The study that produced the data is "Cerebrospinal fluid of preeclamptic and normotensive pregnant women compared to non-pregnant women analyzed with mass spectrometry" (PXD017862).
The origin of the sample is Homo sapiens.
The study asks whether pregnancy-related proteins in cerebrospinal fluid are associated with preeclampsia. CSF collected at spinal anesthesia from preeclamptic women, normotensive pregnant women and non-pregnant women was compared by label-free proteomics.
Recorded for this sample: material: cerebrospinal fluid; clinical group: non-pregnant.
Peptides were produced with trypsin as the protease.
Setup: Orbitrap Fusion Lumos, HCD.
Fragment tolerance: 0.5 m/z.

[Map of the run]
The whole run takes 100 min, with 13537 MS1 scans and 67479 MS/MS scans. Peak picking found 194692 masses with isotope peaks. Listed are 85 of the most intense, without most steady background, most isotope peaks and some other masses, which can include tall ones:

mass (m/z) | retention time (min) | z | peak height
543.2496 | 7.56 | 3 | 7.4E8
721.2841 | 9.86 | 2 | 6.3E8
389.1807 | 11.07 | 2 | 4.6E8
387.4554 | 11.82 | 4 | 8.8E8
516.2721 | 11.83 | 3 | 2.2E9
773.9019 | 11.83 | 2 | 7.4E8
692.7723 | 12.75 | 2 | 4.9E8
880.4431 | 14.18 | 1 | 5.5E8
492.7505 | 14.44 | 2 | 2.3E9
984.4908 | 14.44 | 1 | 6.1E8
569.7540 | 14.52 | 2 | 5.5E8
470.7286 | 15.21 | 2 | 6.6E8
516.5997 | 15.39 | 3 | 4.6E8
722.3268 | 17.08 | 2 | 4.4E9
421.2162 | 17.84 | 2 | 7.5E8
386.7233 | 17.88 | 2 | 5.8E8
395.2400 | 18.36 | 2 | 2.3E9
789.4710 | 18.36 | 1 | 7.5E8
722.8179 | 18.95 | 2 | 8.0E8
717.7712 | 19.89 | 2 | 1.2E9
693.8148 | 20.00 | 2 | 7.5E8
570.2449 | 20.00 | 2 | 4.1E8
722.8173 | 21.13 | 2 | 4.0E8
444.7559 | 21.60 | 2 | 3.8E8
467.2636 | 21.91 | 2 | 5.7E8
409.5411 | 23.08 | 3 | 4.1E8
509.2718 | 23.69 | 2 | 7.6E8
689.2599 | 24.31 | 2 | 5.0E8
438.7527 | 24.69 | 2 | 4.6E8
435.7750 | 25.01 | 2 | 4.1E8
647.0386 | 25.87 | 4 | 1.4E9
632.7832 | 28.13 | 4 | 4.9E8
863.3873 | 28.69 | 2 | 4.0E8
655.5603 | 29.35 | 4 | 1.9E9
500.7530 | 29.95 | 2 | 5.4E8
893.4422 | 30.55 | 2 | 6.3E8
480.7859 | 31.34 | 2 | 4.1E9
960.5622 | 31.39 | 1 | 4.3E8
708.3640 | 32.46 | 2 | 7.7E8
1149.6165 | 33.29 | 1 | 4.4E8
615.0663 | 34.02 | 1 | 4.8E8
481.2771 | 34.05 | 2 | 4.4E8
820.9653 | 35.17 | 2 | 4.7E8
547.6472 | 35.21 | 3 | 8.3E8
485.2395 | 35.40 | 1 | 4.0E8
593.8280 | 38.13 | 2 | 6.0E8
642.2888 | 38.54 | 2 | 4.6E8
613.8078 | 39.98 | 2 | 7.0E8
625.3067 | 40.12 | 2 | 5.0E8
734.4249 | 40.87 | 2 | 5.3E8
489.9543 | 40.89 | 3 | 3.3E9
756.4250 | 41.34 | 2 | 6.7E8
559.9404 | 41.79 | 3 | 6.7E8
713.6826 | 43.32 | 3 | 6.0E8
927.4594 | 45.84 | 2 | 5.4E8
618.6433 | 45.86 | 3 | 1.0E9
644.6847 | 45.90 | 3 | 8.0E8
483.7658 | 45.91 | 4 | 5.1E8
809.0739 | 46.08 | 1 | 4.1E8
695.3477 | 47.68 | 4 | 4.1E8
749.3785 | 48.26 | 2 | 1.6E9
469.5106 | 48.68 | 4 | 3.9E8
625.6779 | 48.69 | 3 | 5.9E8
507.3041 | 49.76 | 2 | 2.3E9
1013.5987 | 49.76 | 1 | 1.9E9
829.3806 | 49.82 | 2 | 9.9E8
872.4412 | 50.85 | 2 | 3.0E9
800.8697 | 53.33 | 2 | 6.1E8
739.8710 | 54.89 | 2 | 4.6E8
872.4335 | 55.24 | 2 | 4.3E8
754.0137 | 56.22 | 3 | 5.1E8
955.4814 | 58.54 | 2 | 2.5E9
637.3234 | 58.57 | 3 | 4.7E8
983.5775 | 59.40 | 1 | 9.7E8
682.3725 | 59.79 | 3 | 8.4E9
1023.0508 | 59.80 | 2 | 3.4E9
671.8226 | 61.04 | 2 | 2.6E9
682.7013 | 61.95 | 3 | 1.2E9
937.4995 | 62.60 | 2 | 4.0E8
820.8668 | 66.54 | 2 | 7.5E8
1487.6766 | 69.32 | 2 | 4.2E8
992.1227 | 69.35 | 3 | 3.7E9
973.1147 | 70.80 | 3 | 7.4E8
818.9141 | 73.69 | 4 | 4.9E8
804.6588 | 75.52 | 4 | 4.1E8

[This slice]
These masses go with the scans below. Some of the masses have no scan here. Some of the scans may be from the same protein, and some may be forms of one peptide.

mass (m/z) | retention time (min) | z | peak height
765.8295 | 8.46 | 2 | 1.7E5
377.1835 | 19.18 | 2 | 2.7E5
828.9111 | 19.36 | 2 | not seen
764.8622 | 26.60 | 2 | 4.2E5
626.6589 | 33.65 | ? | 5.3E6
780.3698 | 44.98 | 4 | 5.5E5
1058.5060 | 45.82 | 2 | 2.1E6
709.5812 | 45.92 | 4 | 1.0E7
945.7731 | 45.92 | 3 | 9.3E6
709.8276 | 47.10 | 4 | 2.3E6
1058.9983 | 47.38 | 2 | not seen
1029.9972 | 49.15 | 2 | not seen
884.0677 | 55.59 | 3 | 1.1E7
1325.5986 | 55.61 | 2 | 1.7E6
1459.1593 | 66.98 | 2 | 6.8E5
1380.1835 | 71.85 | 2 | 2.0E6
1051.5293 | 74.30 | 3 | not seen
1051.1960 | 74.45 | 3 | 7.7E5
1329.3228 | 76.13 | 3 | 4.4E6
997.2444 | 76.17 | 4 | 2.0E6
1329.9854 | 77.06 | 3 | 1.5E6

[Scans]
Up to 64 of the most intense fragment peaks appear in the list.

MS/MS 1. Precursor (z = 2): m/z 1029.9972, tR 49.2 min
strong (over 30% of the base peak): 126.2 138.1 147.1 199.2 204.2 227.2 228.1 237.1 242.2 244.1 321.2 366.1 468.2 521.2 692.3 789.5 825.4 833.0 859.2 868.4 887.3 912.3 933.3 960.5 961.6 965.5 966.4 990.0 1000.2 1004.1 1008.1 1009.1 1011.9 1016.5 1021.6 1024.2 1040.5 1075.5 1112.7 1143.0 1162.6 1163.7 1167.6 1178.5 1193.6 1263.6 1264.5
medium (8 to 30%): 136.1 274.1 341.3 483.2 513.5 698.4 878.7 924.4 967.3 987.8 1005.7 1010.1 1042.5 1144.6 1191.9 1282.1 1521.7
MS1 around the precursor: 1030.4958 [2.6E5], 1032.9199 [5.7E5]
Ranking:
1. LLIQAEQTSDGPNPCDMVK (confidence 0.90)
From: Voltage-dependent calcium channel subunit alpha-2/delta-1 (CACNA2D1, P54289)
Fragment ions: 147.1 = y1 +K, 692.3 = y6, 960.5 = y9 +GPN, 1075.5 = y10 +D, 1162.6 = y11 +S, 1263.6 = y12 +T, 227.2 = b2 +LL, 468.2 = b4 +IQ, 1144.6 = y11-H2O, 199.2 = a2, 961.6 = y9 13C, 1163.7 = y11 13C

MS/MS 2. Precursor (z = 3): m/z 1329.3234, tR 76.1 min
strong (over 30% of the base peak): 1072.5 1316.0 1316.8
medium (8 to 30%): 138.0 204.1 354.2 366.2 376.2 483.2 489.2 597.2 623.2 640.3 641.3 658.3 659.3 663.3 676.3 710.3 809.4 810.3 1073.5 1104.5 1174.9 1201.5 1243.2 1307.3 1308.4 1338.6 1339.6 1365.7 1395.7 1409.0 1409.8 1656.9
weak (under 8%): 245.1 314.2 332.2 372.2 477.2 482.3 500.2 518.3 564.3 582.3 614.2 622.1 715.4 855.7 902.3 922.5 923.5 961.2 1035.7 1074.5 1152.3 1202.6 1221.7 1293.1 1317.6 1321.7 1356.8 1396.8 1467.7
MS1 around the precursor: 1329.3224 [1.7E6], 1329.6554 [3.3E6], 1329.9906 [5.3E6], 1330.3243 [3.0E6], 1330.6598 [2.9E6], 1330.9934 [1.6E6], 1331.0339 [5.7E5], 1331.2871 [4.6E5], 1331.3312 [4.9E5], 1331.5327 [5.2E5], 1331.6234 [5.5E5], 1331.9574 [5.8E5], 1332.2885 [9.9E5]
Ranking:
1. SSGTGQGTPFSYSVPGQANEIVLLEAGHEPMELLINDK (confidence 0.90)
From: Neuronal pentraxin receptor (NPTXR, O95502)
Fragment ions: 376.2 = y3 +NDK, 489.2 = y4 +I, 715.4 = y6 +LL, 1072.5 = y9 +PME, 1201.5 = y10 +E, 1338.6 = y11 +H, 1395.7 = y12 +G, 961.2 = y17²⁺, 1174.9 = y21²⁺, 1316.0 = y24²⁺ +PGQ, 1409.0 = y26²⁺ +SV, 1104.5 = y30³⁺, 518.3 = b6, 676.3 = b8 +GT, 1321.7 = y11-NH3, 372.2 = b5-H2O, 500.2 = b6-H2O, 658.3 = b8-H2O, 902.3 = b10-H2O, 1152.3 = b12-H2O, 204.1 = a3, 659.3 = b8-H2O 13C, 1073.5 = y9 13C, 1202.6 = y10 13C, 1396.8 = y12 13C

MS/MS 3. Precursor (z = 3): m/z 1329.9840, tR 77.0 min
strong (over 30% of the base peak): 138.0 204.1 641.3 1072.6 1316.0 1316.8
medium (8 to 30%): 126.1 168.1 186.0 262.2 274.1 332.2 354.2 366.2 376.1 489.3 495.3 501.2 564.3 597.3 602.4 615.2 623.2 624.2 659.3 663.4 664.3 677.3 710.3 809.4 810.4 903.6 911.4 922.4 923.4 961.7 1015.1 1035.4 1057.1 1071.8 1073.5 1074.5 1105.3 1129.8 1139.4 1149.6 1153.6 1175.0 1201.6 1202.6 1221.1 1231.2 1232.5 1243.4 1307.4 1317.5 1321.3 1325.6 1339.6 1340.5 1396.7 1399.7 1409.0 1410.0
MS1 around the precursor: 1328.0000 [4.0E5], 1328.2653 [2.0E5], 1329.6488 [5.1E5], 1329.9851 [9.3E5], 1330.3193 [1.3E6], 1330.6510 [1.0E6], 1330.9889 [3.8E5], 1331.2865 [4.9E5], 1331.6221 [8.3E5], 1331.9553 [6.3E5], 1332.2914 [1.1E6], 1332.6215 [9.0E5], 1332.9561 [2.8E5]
Ranking:
1. SSGTGQ(+0.98)GTPFSYSVPGQAN(+0.98)EIVLLEAGHEPMELLINDK (confidence 0.50)
2. SSGTGQ(+0.98)GTPFSYSVPGQ(+0.98)ANEIVLLEAGHEPMELLINDK (confidence 0.25)
3. SSGTGQGTPFSYSVPGQ(+0.98)ANEIVLLEAGHEPMELLINDK as its M+1 isotope (confidence 0.15)
From: Neuronal pentraxin receptor (NPTXR, O95502)
Fragment ions, assuming the first: 262.2 = y2 +DK, 376.1 = y3 +N, 489.3 = y4 +I, 602.4 = y5 +L, 1072.6 = y9, 1201.6 = y10 +E, 1175.0 = y21²⁺, 1316.0 = y24²⁺ +PGQ, 677.3 = b8, 1325.6 = b27²⁺, 501.2 = b6-H2O, 659.3 = b8-H2O, 1339.6 = b14-H2O, 204.1 = a3, 1073.5 = y9 13C, 1202.6 = y10 13C, 1340.5 = b14-H2O 13C

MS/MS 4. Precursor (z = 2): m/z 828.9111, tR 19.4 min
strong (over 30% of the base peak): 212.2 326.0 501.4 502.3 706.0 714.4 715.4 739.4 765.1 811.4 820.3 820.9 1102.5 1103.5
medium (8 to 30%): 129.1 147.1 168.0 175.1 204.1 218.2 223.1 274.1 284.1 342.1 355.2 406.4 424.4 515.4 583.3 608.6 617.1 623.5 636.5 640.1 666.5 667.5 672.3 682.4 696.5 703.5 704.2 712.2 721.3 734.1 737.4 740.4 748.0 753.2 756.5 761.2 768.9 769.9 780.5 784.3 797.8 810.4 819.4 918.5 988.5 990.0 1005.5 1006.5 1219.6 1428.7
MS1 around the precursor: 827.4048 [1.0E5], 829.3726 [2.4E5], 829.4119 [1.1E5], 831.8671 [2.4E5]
Ranking:
1. KTPNNPSCNADLINR (confidence 0.99)
From: Voltage-dependent calcium channel subunit alpha-2/delta-1 (CACNA2D1, P54289)
Fragment ions: 175.1 = y1 +R, 515.4 = y4 +LIN, 918.5 = y8, 1005.5 = y9 +S, 1102.5 = y10 +P, 714.4 = y13²⁺ +PNN, 765.1 = y14²⁺ +T, 739.4 = b7, 988.5 = y9-NH3, 212.2 = b2-H2O, 424.4 = b4-NH3, 820.3 = prec-H2O²⁺, 740.4 = b7 13C, 1103.5 = y10 13C

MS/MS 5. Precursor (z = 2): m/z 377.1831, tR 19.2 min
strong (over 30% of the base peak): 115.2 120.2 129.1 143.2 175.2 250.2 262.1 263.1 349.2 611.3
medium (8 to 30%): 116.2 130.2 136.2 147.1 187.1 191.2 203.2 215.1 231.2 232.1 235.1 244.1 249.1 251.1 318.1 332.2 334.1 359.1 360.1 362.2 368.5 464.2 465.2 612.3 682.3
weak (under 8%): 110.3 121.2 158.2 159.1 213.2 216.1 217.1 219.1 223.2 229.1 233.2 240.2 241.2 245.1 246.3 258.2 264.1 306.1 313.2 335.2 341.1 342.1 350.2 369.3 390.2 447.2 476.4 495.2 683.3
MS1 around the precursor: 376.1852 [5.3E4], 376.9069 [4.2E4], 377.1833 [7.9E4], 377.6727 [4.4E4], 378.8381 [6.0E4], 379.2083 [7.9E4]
Ranking:
1. AAFDVCK (confidence 0.99)
From: Neuronal pentraxin receptor (NPTXR, O95502)
Fragment ions: 147.1 = y1 +K, 250.2 = y2 +C, 349.2 = y3 +V, 464.2 = y4 +D, 611.3 = y5 +F, 306.1 = y5²⁺, 682.3 = y6 +A, 143.2 = b2 +AA, 129.1 = y1-H2O, 232.1 = y2-H2O, 332.2 = y3-NH3, 447.2 = y4-NH3, 115.2 = a2, 262.1 = a3, 120.2 = imm F, 350.2 = y3 13C, 465.2 = y4 13C, 612.3 = y5 13C, 683.3 = y6 13C

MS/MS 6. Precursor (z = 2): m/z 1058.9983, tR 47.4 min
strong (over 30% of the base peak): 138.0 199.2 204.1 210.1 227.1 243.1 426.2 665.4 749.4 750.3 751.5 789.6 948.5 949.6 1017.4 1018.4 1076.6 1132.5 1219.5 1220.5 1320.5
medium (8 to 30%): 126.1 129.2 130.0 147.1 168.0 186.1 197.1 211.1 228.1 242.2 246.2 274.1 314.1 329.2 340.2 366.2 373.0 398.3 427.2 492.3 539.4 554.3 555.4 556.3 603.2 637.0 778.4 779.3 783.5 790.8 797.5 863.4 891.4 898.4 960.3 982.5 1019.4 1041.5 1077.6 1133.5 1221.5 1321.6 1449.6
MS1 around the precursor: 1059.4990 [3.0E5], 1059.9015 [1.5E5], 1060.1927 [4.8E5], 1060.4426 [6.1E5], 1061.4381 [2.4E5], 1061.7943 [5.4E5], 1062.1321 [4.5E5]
Ranking:
1. LLIQAEQ(+0.98)TSDGPNPC(+57.02)DMVK (confidence 0.95)
From: Voltage-dependent calcium channel subunit alpha-2/delta-1 (CACNA2D1, P54289)
Fragment ions: 147.1 = y1 +K, 246.2 = y2 +V, 492.3 = y4 +DM, 749.4 = y6 +PC(+57.02), 863.4 = y7 +N, 960.3 = y8 +P, 1017.4 = y9 +G, 1132.5 = y10 +D, 1219.5 = y11 +S, 1320.5 = y12 +T, 1449.6 = y13 +Q(+0.98), 227.1 = b2 +LL, 340.2 = b3 +I, 539.4 = b5 +QA, 797.5 = b7 +EQ(+0.98), 898.4 = b8 +T, 130.0 = y1-NH3, 199.2 = a2, 750.3 = y6 13C, 1018.4 = y9 13C, 1133.5 = y10 13C, 1220.5 = y11 13C, 1321.6 = y12 13C

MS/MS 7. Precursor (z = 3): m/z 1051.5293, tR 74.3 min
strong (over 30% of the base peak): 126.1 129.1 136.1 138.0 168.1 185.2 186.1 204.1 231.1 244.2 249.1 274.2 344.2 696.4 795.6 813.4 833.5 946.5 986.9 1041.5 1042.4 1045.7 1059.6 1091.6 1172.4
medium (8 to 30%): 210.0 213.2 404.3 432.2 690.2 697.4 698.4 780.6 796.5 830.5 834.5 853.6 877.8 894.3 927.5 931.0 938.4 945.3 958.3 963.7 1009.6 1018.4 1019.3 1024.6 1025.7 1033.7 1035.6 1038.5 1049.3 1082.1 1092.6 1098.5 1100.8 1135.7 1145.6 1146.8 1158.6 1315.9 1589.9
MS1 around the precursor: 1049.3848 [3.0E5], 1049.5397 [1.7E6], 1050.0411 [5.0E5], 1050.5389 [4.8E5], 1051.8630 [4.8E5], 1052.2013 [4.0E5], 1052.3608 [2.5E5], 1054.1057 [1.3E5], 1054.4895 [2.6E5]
Ranking:
1. FTLC(+57.02)PNGYYFAIDPNGYVLLHPNLQPK as its M+1 isotope (confidence 0.85)
From: Voltage-dependent calcium channel subunit alpha-2/delta-1 (CACNA2D1, P54289)
Fragment ions: 244.2 = y2 +PK, 696.4 = y6, 833.5 = y7 +H, 946.5 = y8 +L, 1059.6 = y9 +L, 1158.6 = y10 +V, 1589.9 = y14, 795.6 = y14²⁺, 945.3 = y17²⁺ +AID, 1018.4 = y18²⁺ +F, 1315.9 = y23²⁺, 877.8 = y23³⁺, 931.0 = y24³⁺ +C(+57.02), 249.1 = b2 +FT, 830.5 = b14²⁺, 129.1 = y1-H2O, 1041.5 = y9-H2O, 1009.6 = y18-H2O²⁺, 231.1 = b2-H2O, 344.2 = b3-H2O, 1098.5 = b9-H2O, 136.1 = imm Y, 697.4 = y6 13C, 1042.4 = y9-H2O 13C

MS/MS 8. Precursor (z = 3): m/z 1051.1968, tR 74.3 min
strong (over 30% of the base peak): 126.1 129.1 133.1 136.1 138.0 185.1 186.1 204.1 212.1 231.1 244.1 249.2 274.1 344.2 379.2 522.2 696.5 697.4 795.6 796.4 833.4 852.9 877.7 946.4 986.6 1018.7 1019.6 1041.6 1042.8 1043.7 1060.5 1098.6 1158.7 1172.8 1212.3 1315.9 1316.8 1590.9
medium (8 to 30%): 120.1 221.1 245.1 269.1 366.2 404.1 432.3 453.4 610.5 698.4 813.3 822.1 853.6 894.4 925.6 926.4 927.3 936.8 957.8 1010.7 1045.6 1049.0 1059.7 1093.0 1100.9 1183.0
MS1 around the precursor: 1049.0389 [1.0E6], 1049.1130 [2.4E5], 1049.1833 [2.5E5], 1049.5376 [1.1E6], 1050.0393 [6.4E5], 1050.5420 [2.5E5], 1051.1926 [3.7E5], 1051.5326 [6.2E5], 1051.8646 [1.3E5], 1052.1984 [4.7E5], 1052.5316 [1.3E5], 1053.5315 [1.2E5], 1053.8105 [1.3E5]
Ranking:
1. FTLC(+57.02)PNGYYFAIDPNGYVLLHPNLQPK (confidence 0.90)
From: Voltage-dependent calcium channel subunit alpha-2/delta-1 (CACNA2D1, P54289)
Fragment ions: 244.1 = y2 +PK, 696.5 = y6, 833.4 = y7 +H, 946.4 = y8 +L, 1059.7 = y9 +L, 1158.7 = y10 +V, 795.6 = y14²⁺, 852.9 = y15²⁺ +D, 1018.7 = y18²⁺ +FAI, 1315.9 = y23²⁺, 877.7 = y23³⁺, 249.2 = b2 +FT, 522.2 = b4 +LC(+57.02), 129.1 = y1-H2O, 1041.6 = y9-H2O, 231.1 = b2-H2O, 344.2 = b3-H2O, 221.1 = a2, 1045.6 = prec-H2O³⁺, 120.1 = imm F, 136.1 = imm Y, 697.4 = y6 13C

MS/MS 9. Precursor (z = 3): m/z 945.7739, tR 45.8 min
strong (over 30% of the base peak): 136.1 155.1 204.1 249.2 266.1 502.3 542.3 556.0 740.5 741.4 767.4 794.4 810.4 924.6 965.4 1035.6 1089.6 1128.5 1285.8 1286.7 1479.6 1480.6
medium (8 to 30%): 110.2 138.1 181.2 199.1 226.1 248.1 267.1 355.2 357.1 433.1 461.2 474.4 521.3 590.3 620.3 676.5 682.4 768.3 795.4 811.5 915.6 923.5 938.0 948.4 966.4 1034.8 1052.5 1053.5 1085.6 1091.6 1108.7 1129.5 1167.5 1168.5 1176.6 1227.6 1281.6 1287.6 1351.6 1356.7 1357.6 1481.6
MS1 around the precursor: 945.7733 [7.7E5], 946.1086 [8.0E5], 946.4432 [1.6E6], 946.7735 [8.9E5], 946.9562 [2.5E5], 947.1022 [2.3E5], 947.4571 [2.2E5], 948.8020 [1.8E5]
Ranking:
1. HQPQEFPTYVEPTNDEIC(+57.02)EAFRK (confidence 0.99)
From: Vitamin D-binding protein (GC, P02774)
Fragment ions: 521.3 = y4, 810.4 = y6 +C(+57.02)E, 923.5 = y7 +I, 1052.5 = y8 +E, 1167.5 = y9 +D, 1281.6 = y10 +N, 1479.6 = y12 +PT, 740.5 = y12²⁺, 1034.8 = y17²⁺, 1108.7 = y18²⁺ +F, 1285.8 = y21²⁺ +PQE, 266.1 = b2 +HQ, 620.3 = b5 +PQE, 767.4 = b6 +F, 965.4 = b8 +PT, 1128.5 = b9 +Y, 1227.6 = b10 +V, 1356.7 = b11 +E, 248.1 = b2-H2O, 136.1 = imm Y, 768.3 = b6 13C, 811.5 = y6 13C, 966.4 = b8 13C, 1053.5 = y8 13C, 1129.5 = b9 13C, 1168.5 = y9 13C, 1357.6 = b11 13C, 1480.6 = y12 13C

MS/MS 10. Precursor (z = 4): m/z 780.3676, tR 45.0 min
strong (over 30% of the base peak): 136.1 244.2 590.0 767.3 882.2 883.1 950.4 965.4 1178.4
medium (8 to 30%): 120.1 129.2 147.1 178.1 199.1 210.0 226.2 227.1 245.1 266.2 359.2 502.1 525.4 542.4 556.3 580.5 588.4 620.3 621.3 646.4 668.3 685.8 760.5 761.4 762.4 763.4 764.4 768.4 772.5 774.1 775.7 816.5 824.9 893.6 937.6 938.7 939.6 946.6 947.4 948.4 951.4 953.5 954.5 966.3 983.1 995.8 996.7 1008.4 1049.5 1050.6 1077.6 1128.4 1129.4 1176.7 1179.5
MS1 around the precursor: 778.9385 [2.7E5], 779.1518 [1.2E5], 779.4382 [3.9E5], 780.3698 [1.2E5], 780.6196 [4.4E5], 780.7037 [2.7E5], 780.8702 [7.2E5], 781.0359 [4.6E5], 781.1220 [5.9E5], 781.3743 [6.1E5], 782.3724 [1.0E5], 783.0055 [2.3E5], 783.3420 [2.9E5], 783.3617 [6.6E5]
Against scan 9, the neutral mass is about 283.14 Da heavier. Recurring here: scan 9's b2, b5, b6 and b8. Moved by the same mass, divided by the ion's charge: scan 9's y12²⁺ to 882.2 (y15²⁺ here), y17²⁺ to 1176.7 (y20²⁺ here).
Ranking:
1. HQPQEFPTYVEPTNDEICEAFRKDPK (confidence 0.99)
From: Vitamin D-binding protein (GC, P02774)
Fragment ions: 147.1 = y1 +K, 244.2 = y2 +P, 359.2 = y3 +D, 668.3 = y11²⁺, 882.2 = y15²⁺, 946.6 = y16²⁺ +E, 995.8 = y17²⁺ +V, 1077.6 = y18²⁺ +Y, 1176.7 = y20²⁺ +PT, 266.2 = b2 +HQ, 620.3 = b5 +PQE, 767.3 = b6 +F, 965.4 = b8 +PT, 226.2 = y2-H2O, 1128.4 = b9 or y19²⁺, 120.1 = imm F, 136.1 = imm Y, 621.3 = b5 13C, 768.4 = b6 13C, 966.3 = b8 13C

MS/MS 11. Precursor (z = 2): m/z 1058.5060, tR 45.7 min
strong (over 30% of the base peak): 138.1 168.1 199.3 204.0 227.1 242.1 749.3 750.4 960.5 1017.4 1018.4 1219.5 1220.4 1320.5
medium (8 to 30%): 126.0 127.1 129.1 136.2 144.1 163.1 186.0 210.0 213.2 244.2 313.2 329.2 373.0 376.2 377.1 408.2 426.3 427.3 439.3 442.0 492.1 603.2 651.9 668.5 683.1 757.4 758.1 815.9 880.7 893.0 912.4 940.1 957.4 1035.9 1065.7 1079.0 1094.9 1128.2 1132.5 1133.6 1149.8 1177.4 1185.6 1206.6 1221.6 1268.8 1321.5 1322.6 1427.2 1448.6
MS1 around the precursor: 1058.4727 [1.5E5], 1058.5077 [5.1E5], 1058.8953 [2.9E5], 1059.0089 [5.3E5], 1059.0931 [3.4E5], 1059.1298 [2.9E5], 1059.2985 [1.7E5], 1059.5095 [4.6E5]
Compared with scan 1, the neutral mass is about 57.02 Da heavier. The peaks in common include that scan's b2. Moved by the same mass: scan 1's y6 to 749.3, y9 to 1017.4, y10 to 1132.5, y11 to 1219.5, y12 to 1320.5.
Ranking:
1. LLIQAEQTSDGPNPC(+57.02)DMVK (confidence 0.99)
From: Voltage-dependent calcium channel subunit alpha-2/delta-1 (CACNA2D1, P54289)
Fragment ions: 377.1 = y3 +MVK, 492.1 = y4 +D, 749.3 = y6 +PC(+57.02), 960.5 = y8 +PN, 1017.4 = y9 +G, 1132.5 = y10 +D, 1219.5 = y11 +S, 1320.5 = y12 +T, 1448.6 = y13 +Q, 227.1 = b2 +LL, 668.5 = b6, 129.1 = y1-H2O, 651.9 = y12-H2O²⁺, 199.3 = a2, 750.4 = y6 13C, 1018.4 = y9 13C, 1133.6 = y10 13C, 1220.4 = y11 13C, 1321.5 = y12 13C

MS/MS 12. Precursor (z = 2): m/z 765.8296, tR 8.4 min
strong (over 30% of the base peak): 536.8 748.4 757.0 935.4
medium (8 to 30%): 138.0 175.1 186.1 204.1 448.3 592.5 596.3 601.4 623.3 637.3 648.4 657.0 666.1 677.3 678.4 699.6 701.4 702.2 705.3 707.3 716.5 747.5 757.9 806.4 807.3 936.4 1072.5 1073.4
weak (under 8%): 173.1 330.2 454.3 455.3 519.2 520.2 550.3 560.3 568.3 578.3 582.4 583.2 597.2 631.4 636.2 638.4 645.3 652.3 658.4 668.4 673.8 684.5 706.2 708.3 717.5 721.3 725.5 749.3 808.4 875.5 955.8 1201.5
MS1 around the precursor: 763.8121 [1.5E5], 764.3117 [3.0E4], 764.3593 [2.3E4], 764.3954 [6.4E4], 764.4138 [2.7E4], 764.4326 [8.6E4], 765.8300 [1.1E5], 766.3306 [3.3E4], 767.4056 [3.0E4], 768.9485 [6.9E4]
Ranking:
1. EAEEHQETQ(+0.98)C(+57.02)LR (confidence 0.60)
2. EAEEHQ(+0.98)ETQC(+57.02)LR (confidence 0.35)
The fragments leave the site open.
From: Retinoic acid receptor responder protein 2 (RARRES2, Q99969)
Fragment ions, assuming the first: 175.1 = y1 +R, 448.3 = y3 +C(+57.02)L, 807.3 = y6 +ETQ(+0.98), 935.4 = y7 +Q, 1072.5 = y8 +H, 536.8 = y8²⁺, 1201.5 = y9 +E, 601.4 = y9²⁺, 666.1 = y10²⁺ +E, 701.4 = y11²⁺ +A, 330.2 = b3 +EAE, 596.3 = b5 +EH, 560.3 = y4-NH3, 592.5 = y9-H2O²⁺, 657.0 = y10-H2O²⁺, 578.3 = b5-H2O, 707.3 = b6-NH3, 173.1 = a2, 568.3 = a5, 757.0 = prec-H2O²⁺, 597.2 = b5 13C, 808.4 = y6 13C, 1073.4 = y8 13C

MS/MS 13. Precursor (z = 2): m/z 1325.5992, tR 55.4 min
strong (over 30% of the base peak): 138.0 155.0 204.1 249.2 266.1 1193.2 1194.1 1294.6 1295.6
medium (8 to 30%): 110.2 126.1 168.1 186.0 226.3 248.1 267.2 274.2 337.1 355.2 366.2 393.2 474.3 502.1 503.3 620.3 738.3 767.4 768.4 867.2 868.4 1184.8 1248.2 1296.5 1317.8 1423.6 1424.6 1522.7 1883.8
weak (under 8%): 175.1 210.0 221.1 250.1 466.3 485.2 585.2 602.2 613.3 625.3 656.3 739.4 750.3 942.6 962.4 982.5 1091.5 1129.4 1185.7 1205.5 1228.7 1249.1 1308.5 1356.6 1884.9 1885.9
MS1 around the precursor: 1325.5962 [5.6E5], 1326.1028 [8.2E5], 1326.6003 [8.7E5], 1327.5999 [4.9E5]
Relative to scan 9, the neutral mass is about 185.12 Da lighter. Shared peaks include that scan's b2, b5, b6 and b11. Moved by the same mass: scan 9's y6 to 625.3 (y5 here), y7 to 738.3 (y6 here), y8 to 867.2 (y7 here), y9 to 982.5 (y8 here), y12 to 1294.6 (y11 here).
Ranking:
1. HQPQEFPTYVEPTNDEICEAFR (confidence 0.99)
From: Vitamin D-binding protein (GC, P02774)
Fragment ions: 175.1 = y1 +R, 393.2 = y3 +AF, 625.3 = y5 +CE, 738.3 = y6 +I, 867.2 = y7 +E, 982.5 = y8 +D, 1294.6 = y11 +PTN, 1423.6 = y12 +E, 1522.7 = y13 +V, 1883.8 = y16 +PTY, 942.6 = y16²⁺, 1193.2 = y20²⁺, 266.1 = b2 +HQ, 620.3 = b5 +PQE, 767.4 = b6 +F, 1356.6 = b11, 1129.4 = b19²⁺, 1248.2 = y21-H2O²⁺, 248.1 = b2-H2O, 249.2 = b2-NH3, 474.3 = b4-NH3, 602.2 = b5-H2O, 750.3 = b6-NH3, 768.4 = b6 13C, 868.4 = y7 13C, 1295.6 = y11 13C, 1424.6 = y12 13C

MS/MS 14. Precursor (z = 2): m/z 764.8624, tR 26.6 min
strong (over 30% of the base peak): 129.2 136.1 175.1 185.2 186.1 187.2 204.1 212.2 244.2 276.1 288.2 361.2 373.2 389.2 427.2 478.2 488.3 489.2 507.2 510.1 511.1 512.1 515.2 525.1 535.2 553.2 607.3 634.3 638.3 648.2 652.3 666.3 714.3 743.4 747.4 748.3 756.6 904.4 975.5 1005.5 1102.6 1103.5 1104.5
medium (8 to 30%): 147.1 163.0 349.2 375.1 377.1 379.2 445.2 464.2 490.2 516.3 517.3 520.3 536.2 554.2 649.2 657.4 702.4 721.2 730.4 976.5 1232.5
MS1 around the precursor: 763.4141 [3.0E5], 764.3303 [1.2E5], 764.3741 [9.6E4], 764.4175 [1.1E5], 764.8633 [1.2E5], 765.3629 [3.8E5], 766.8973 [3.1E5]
Compared with scan 4, the neutral mass is about 128.10 Da lighter. Recurring here: that scan's y1, y4, y9 and y10.
Ranking:
1. TPNNPSCNADLINR (confidence 0.65)
From: Voltage-dependent calcium channel subunit alpha-2/delta-1 (CACNA2D1, P54289), if the peptide is right
Fragment ions: 175.1 = y1 +R, 515.2 = y4 +LIN, 1005.5 = y9, 1102.6 = y10 +P, 427.2 = b4, 714.3 = b7 +PSC, 507.2 = b5-NH3, 1103.5 = y10 13C

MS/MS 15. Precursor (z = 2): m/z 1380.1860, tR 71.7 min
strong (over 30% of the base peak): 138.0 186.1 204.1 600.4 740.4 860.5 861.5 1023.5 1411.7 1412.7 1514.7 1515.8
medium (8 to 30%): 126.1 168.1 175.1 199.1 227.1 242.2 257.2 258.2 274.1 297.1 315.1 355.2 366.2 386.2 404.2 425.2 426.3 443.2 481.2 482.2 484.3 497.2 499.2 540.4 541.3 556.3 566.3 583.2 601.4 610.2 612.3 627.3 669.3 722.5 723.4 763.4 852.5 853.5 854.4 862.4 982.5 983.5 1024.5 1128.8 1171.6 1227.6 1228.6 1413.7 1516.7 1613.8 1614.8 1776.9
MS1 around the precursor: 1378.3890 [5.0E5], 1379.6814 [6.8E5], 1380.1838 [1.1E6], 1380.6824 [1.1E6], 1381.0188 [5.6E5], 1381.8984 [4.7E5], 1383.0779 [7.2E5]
Ranking:
1. AANGSLRALQATVGNSYKCNAEEHVR (confidence 0.90)
From: Lysosome-associated membrane glycoprotein 1 (LAMP1, P11279)
Fragment ions: 175.1 = y1 +R, 274.1 = y2 +V, 540.4 = y4 +EH, 669.3 = y5 +E, 740.4 = y6 +A, 257.2 = b3 +AAN, 982.5 = b10, 297.1 = b4-NH3, 497.2 = b6-NH3, 723.4 = b8-H2O or y6-NH3

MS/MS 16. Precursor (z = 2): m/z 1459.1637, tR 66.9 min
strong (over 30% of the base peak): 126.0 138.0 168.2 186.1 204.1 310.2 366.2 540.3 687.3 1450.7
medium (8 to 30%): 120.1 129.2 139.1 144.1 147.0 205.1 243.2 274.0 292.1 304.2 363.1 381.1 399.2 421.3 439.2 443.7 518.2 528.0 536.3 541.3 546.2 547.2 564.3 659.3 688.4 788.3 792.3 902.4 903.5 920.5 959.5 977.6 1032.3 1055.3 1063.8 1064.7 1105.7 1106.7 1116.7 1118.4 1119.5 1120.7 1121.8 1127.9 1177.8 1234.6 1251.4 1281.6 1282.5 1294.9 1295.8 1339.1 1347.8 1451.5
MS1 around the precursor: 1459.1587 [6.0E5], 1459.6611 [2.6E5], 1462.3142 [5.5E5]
Ranking:
1. ELSSFIDKGQELCADYSENTFTEYK (confidence 0.99)
From: Vitamin D-binding protein (GC, P02774)
Fragment ions: 147.0 = y1 +K, 310.2 = y2 +Y, 439.2 = y3 +E, 540.3 = y4 +T, 687.3 = y5 +F, 788.3 = y6 +T, 1118.4 = y9 +SEN, 1281.6 = y10 +Y, 243.2 = b2 +EL, 564.3 = b5 +SSF, 792.3 = b7 +ID, 920.5 = b8 +K, 977.6 = b9 +G, 1105.7 = b10 +Q, 1234.6 = b11 +E, 1347.8 = b12 +L, 292.1 = y2-H2O, 421.3 = y3-H2O, 399.2 = b4-H2O, 546.2 = b5-H2O, 659.3 = b6-H2O, 959.5 = b9-H2O, 536.3 = a5, 902.4 = y7 or b8-H2O, 120.1 = imm F, 541.3 = y4 13C, 688.4 = y5 13C, 1119.5 = y9 13C, 1282.5 = y10 13C

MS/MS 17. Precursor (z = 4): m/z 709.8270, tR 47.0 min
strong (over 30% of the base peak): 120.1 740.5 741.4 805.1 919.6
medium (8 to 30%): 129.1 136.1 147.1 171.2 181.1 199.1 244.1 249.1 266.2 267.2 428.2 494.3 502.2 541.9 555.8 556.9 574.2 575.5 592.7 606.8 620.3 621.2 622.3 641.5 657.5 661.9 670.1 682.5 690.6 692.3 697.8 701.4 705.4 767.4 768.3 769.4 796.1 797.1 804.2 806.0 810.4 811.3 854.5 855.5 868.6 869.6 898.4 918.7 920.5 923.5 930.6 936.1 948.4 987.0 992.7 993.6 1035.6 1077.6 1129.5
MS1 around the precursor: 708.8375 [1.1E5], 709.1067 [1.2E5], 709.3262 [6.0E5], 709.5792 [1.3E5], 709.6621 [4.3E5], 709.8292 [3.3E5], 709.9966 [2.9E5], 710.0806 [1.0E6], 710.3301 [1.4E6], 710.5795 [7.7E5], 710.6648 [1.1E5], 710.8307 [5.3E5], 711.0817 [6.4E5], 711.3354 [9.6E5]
Against scan 9, the neutral mass is about 0.98 Da heavier. Recurring here: scan 9's b2, y6, y7 and y12²⁺.
Ranking:
1. HQPQ(+0.98)EFPTYVEPTNDEIC(+57.02)EAFRK (confidence 0.55)
2. HQ(+0.98)PQEFPTYVEPTNDEIC(+57.02)EAFRK (confidence 0.15)
3. HQPQEFPTYVEPTN(+0.98)DEIC(+57.02)EAFRK (confidence 0.10)
The fragments leave the site open.
From: Vitamin D-binding protein (GC, P02774), if the peptide is right
Fragment ions, assuming the first: 147.1 = y1 +K, 810.4 = y6, 923.5 = y7 +I, 641.5 = y10²⁺ +NDE, 692.3 = y11²⁺ +T, 740.5 = y12²⁺ +P, 805.1 = y13²⁺ +E, 854.5 = y14²⁺ +V, 936.1 = y15²⁺ +Y, 690.6 = y17³⁺ +PT, 266.2 = b2 +HQ, 621.2 = b5 +PQ(+0.98)E, 768.3 = b6 +F, 1129.5 = b9 +PTY, 129.1 = y1-H2O, 249.1 = b2-NH3, 948.4 = b8-H2O or b16-H2O²⁺, 705.4 = prec-H2O⁴⁺, 120.1 = imm F, 136.1 = imm Y, 622.3 = b5 13C, 769.4 = b6 13C, 811.3 = y6 13C

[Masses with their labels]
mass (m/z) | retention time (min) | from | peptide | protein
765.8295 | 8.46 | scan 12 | EAEEHQETQ(+0.98)C(+57.02)LR (site uncertain) | RARRES2
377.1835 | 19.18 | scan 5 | AAFDVCK | NPTXR
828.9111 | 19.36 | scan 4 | KTPNNPSCNADLINR | CACNA2D1
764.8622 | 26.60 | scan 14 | TPNNPSCNADLINR (uncertain) | CACNA2D1, if the peptide is right
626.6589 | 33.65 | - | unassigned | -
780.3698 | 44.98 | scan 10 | HQPQEFPTYVEPTNDEICEAFRKDPK | GC
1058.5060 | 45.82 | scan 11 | LLIQAEQTSDGPNPC(+57.02)DMVK | CACNA2D1
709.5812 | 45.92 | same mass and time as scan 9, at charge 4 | HQPQEFPTYVEPTNDEIC(+57.02)EAFRK | GC
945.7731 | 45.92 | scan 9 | HQPQEFPTYVEPTNDEIC(+57.02)EAFRK | GC
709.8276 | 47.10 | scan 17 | HQPQ(+0.98)EFPTYVEPTNDEIC(+57.02)EAFRK (uncertain) | GC, if the peptide is right
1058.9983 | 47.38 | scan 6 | LLIQAEQ(+0.98)TSDGPNPC(+57.02)DMVK | CACNA2D1
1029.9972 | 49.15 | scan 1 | LLIQAEQTSDGPNPCDMVK | CACNA2D1
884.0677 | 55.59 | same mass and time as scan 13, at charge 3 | HQPQEFPTYVEPTNDEICEAFR | GC
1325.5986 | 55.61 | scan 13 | HQPQEFPTYVEPTNDEICEAFR | GC
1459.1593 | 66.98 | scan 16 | ELSSFIDKGQELCADYSENTFTEYK | GC
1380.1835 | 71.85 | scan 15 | AANGSLRALQATVGNSYKCNAEEHVR | LAMP1
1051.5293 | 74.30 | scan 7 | FTLC(+57.02)PNGYYFAIDPNGYVLLHPNLQPK as its M+1 isotope | CACNA2D1
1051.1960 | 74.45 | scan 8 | FTLC(+57.02)PNGYYFAIDPNGYVLLHPNLQPK | CACNA2D1
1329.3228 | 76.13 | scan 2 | SSGTGQGTPFSYSVPGQANEIVLLEAGHEPMELLINDK | NPTXR
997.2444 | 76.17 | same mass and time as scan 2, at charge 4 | SSGTGQGTPFSYSVPGQANEIVLLEAGHEPMELLINDK | NPTXR
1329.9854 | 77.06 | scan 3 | SSGTGQ(+0.98)GTPFSYSVPGQAN(+0.98)EIVLLEAGHEPMELLINDK (modification uncertain) | NPTXR

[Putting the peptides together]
- Scans 1, 4, 6, 7, 8 and 11: 3 peptides of Voltage-dependent calcium channel subunit alpha-2/delta-1 (CACNA2D1, P54289). These scans cover residues 504-530, 690-704 and 1030-1048 of its 1103 residues. Scan 14 may belong here too.
- Scans 2, 3 and 5: 2 peptides of Neuronal pentraxin receptor (NPTXR, O95502). These scans cover residues 329-366 and 489-495 of its 500 residues.
- Scans 9, 10, 13 and 16: 4 peptides of Vitamin D-binding protein (GC, P02774). These scans cover residues 128-153 and 395-419 of its 474 residues. Scan 17 may belong here too.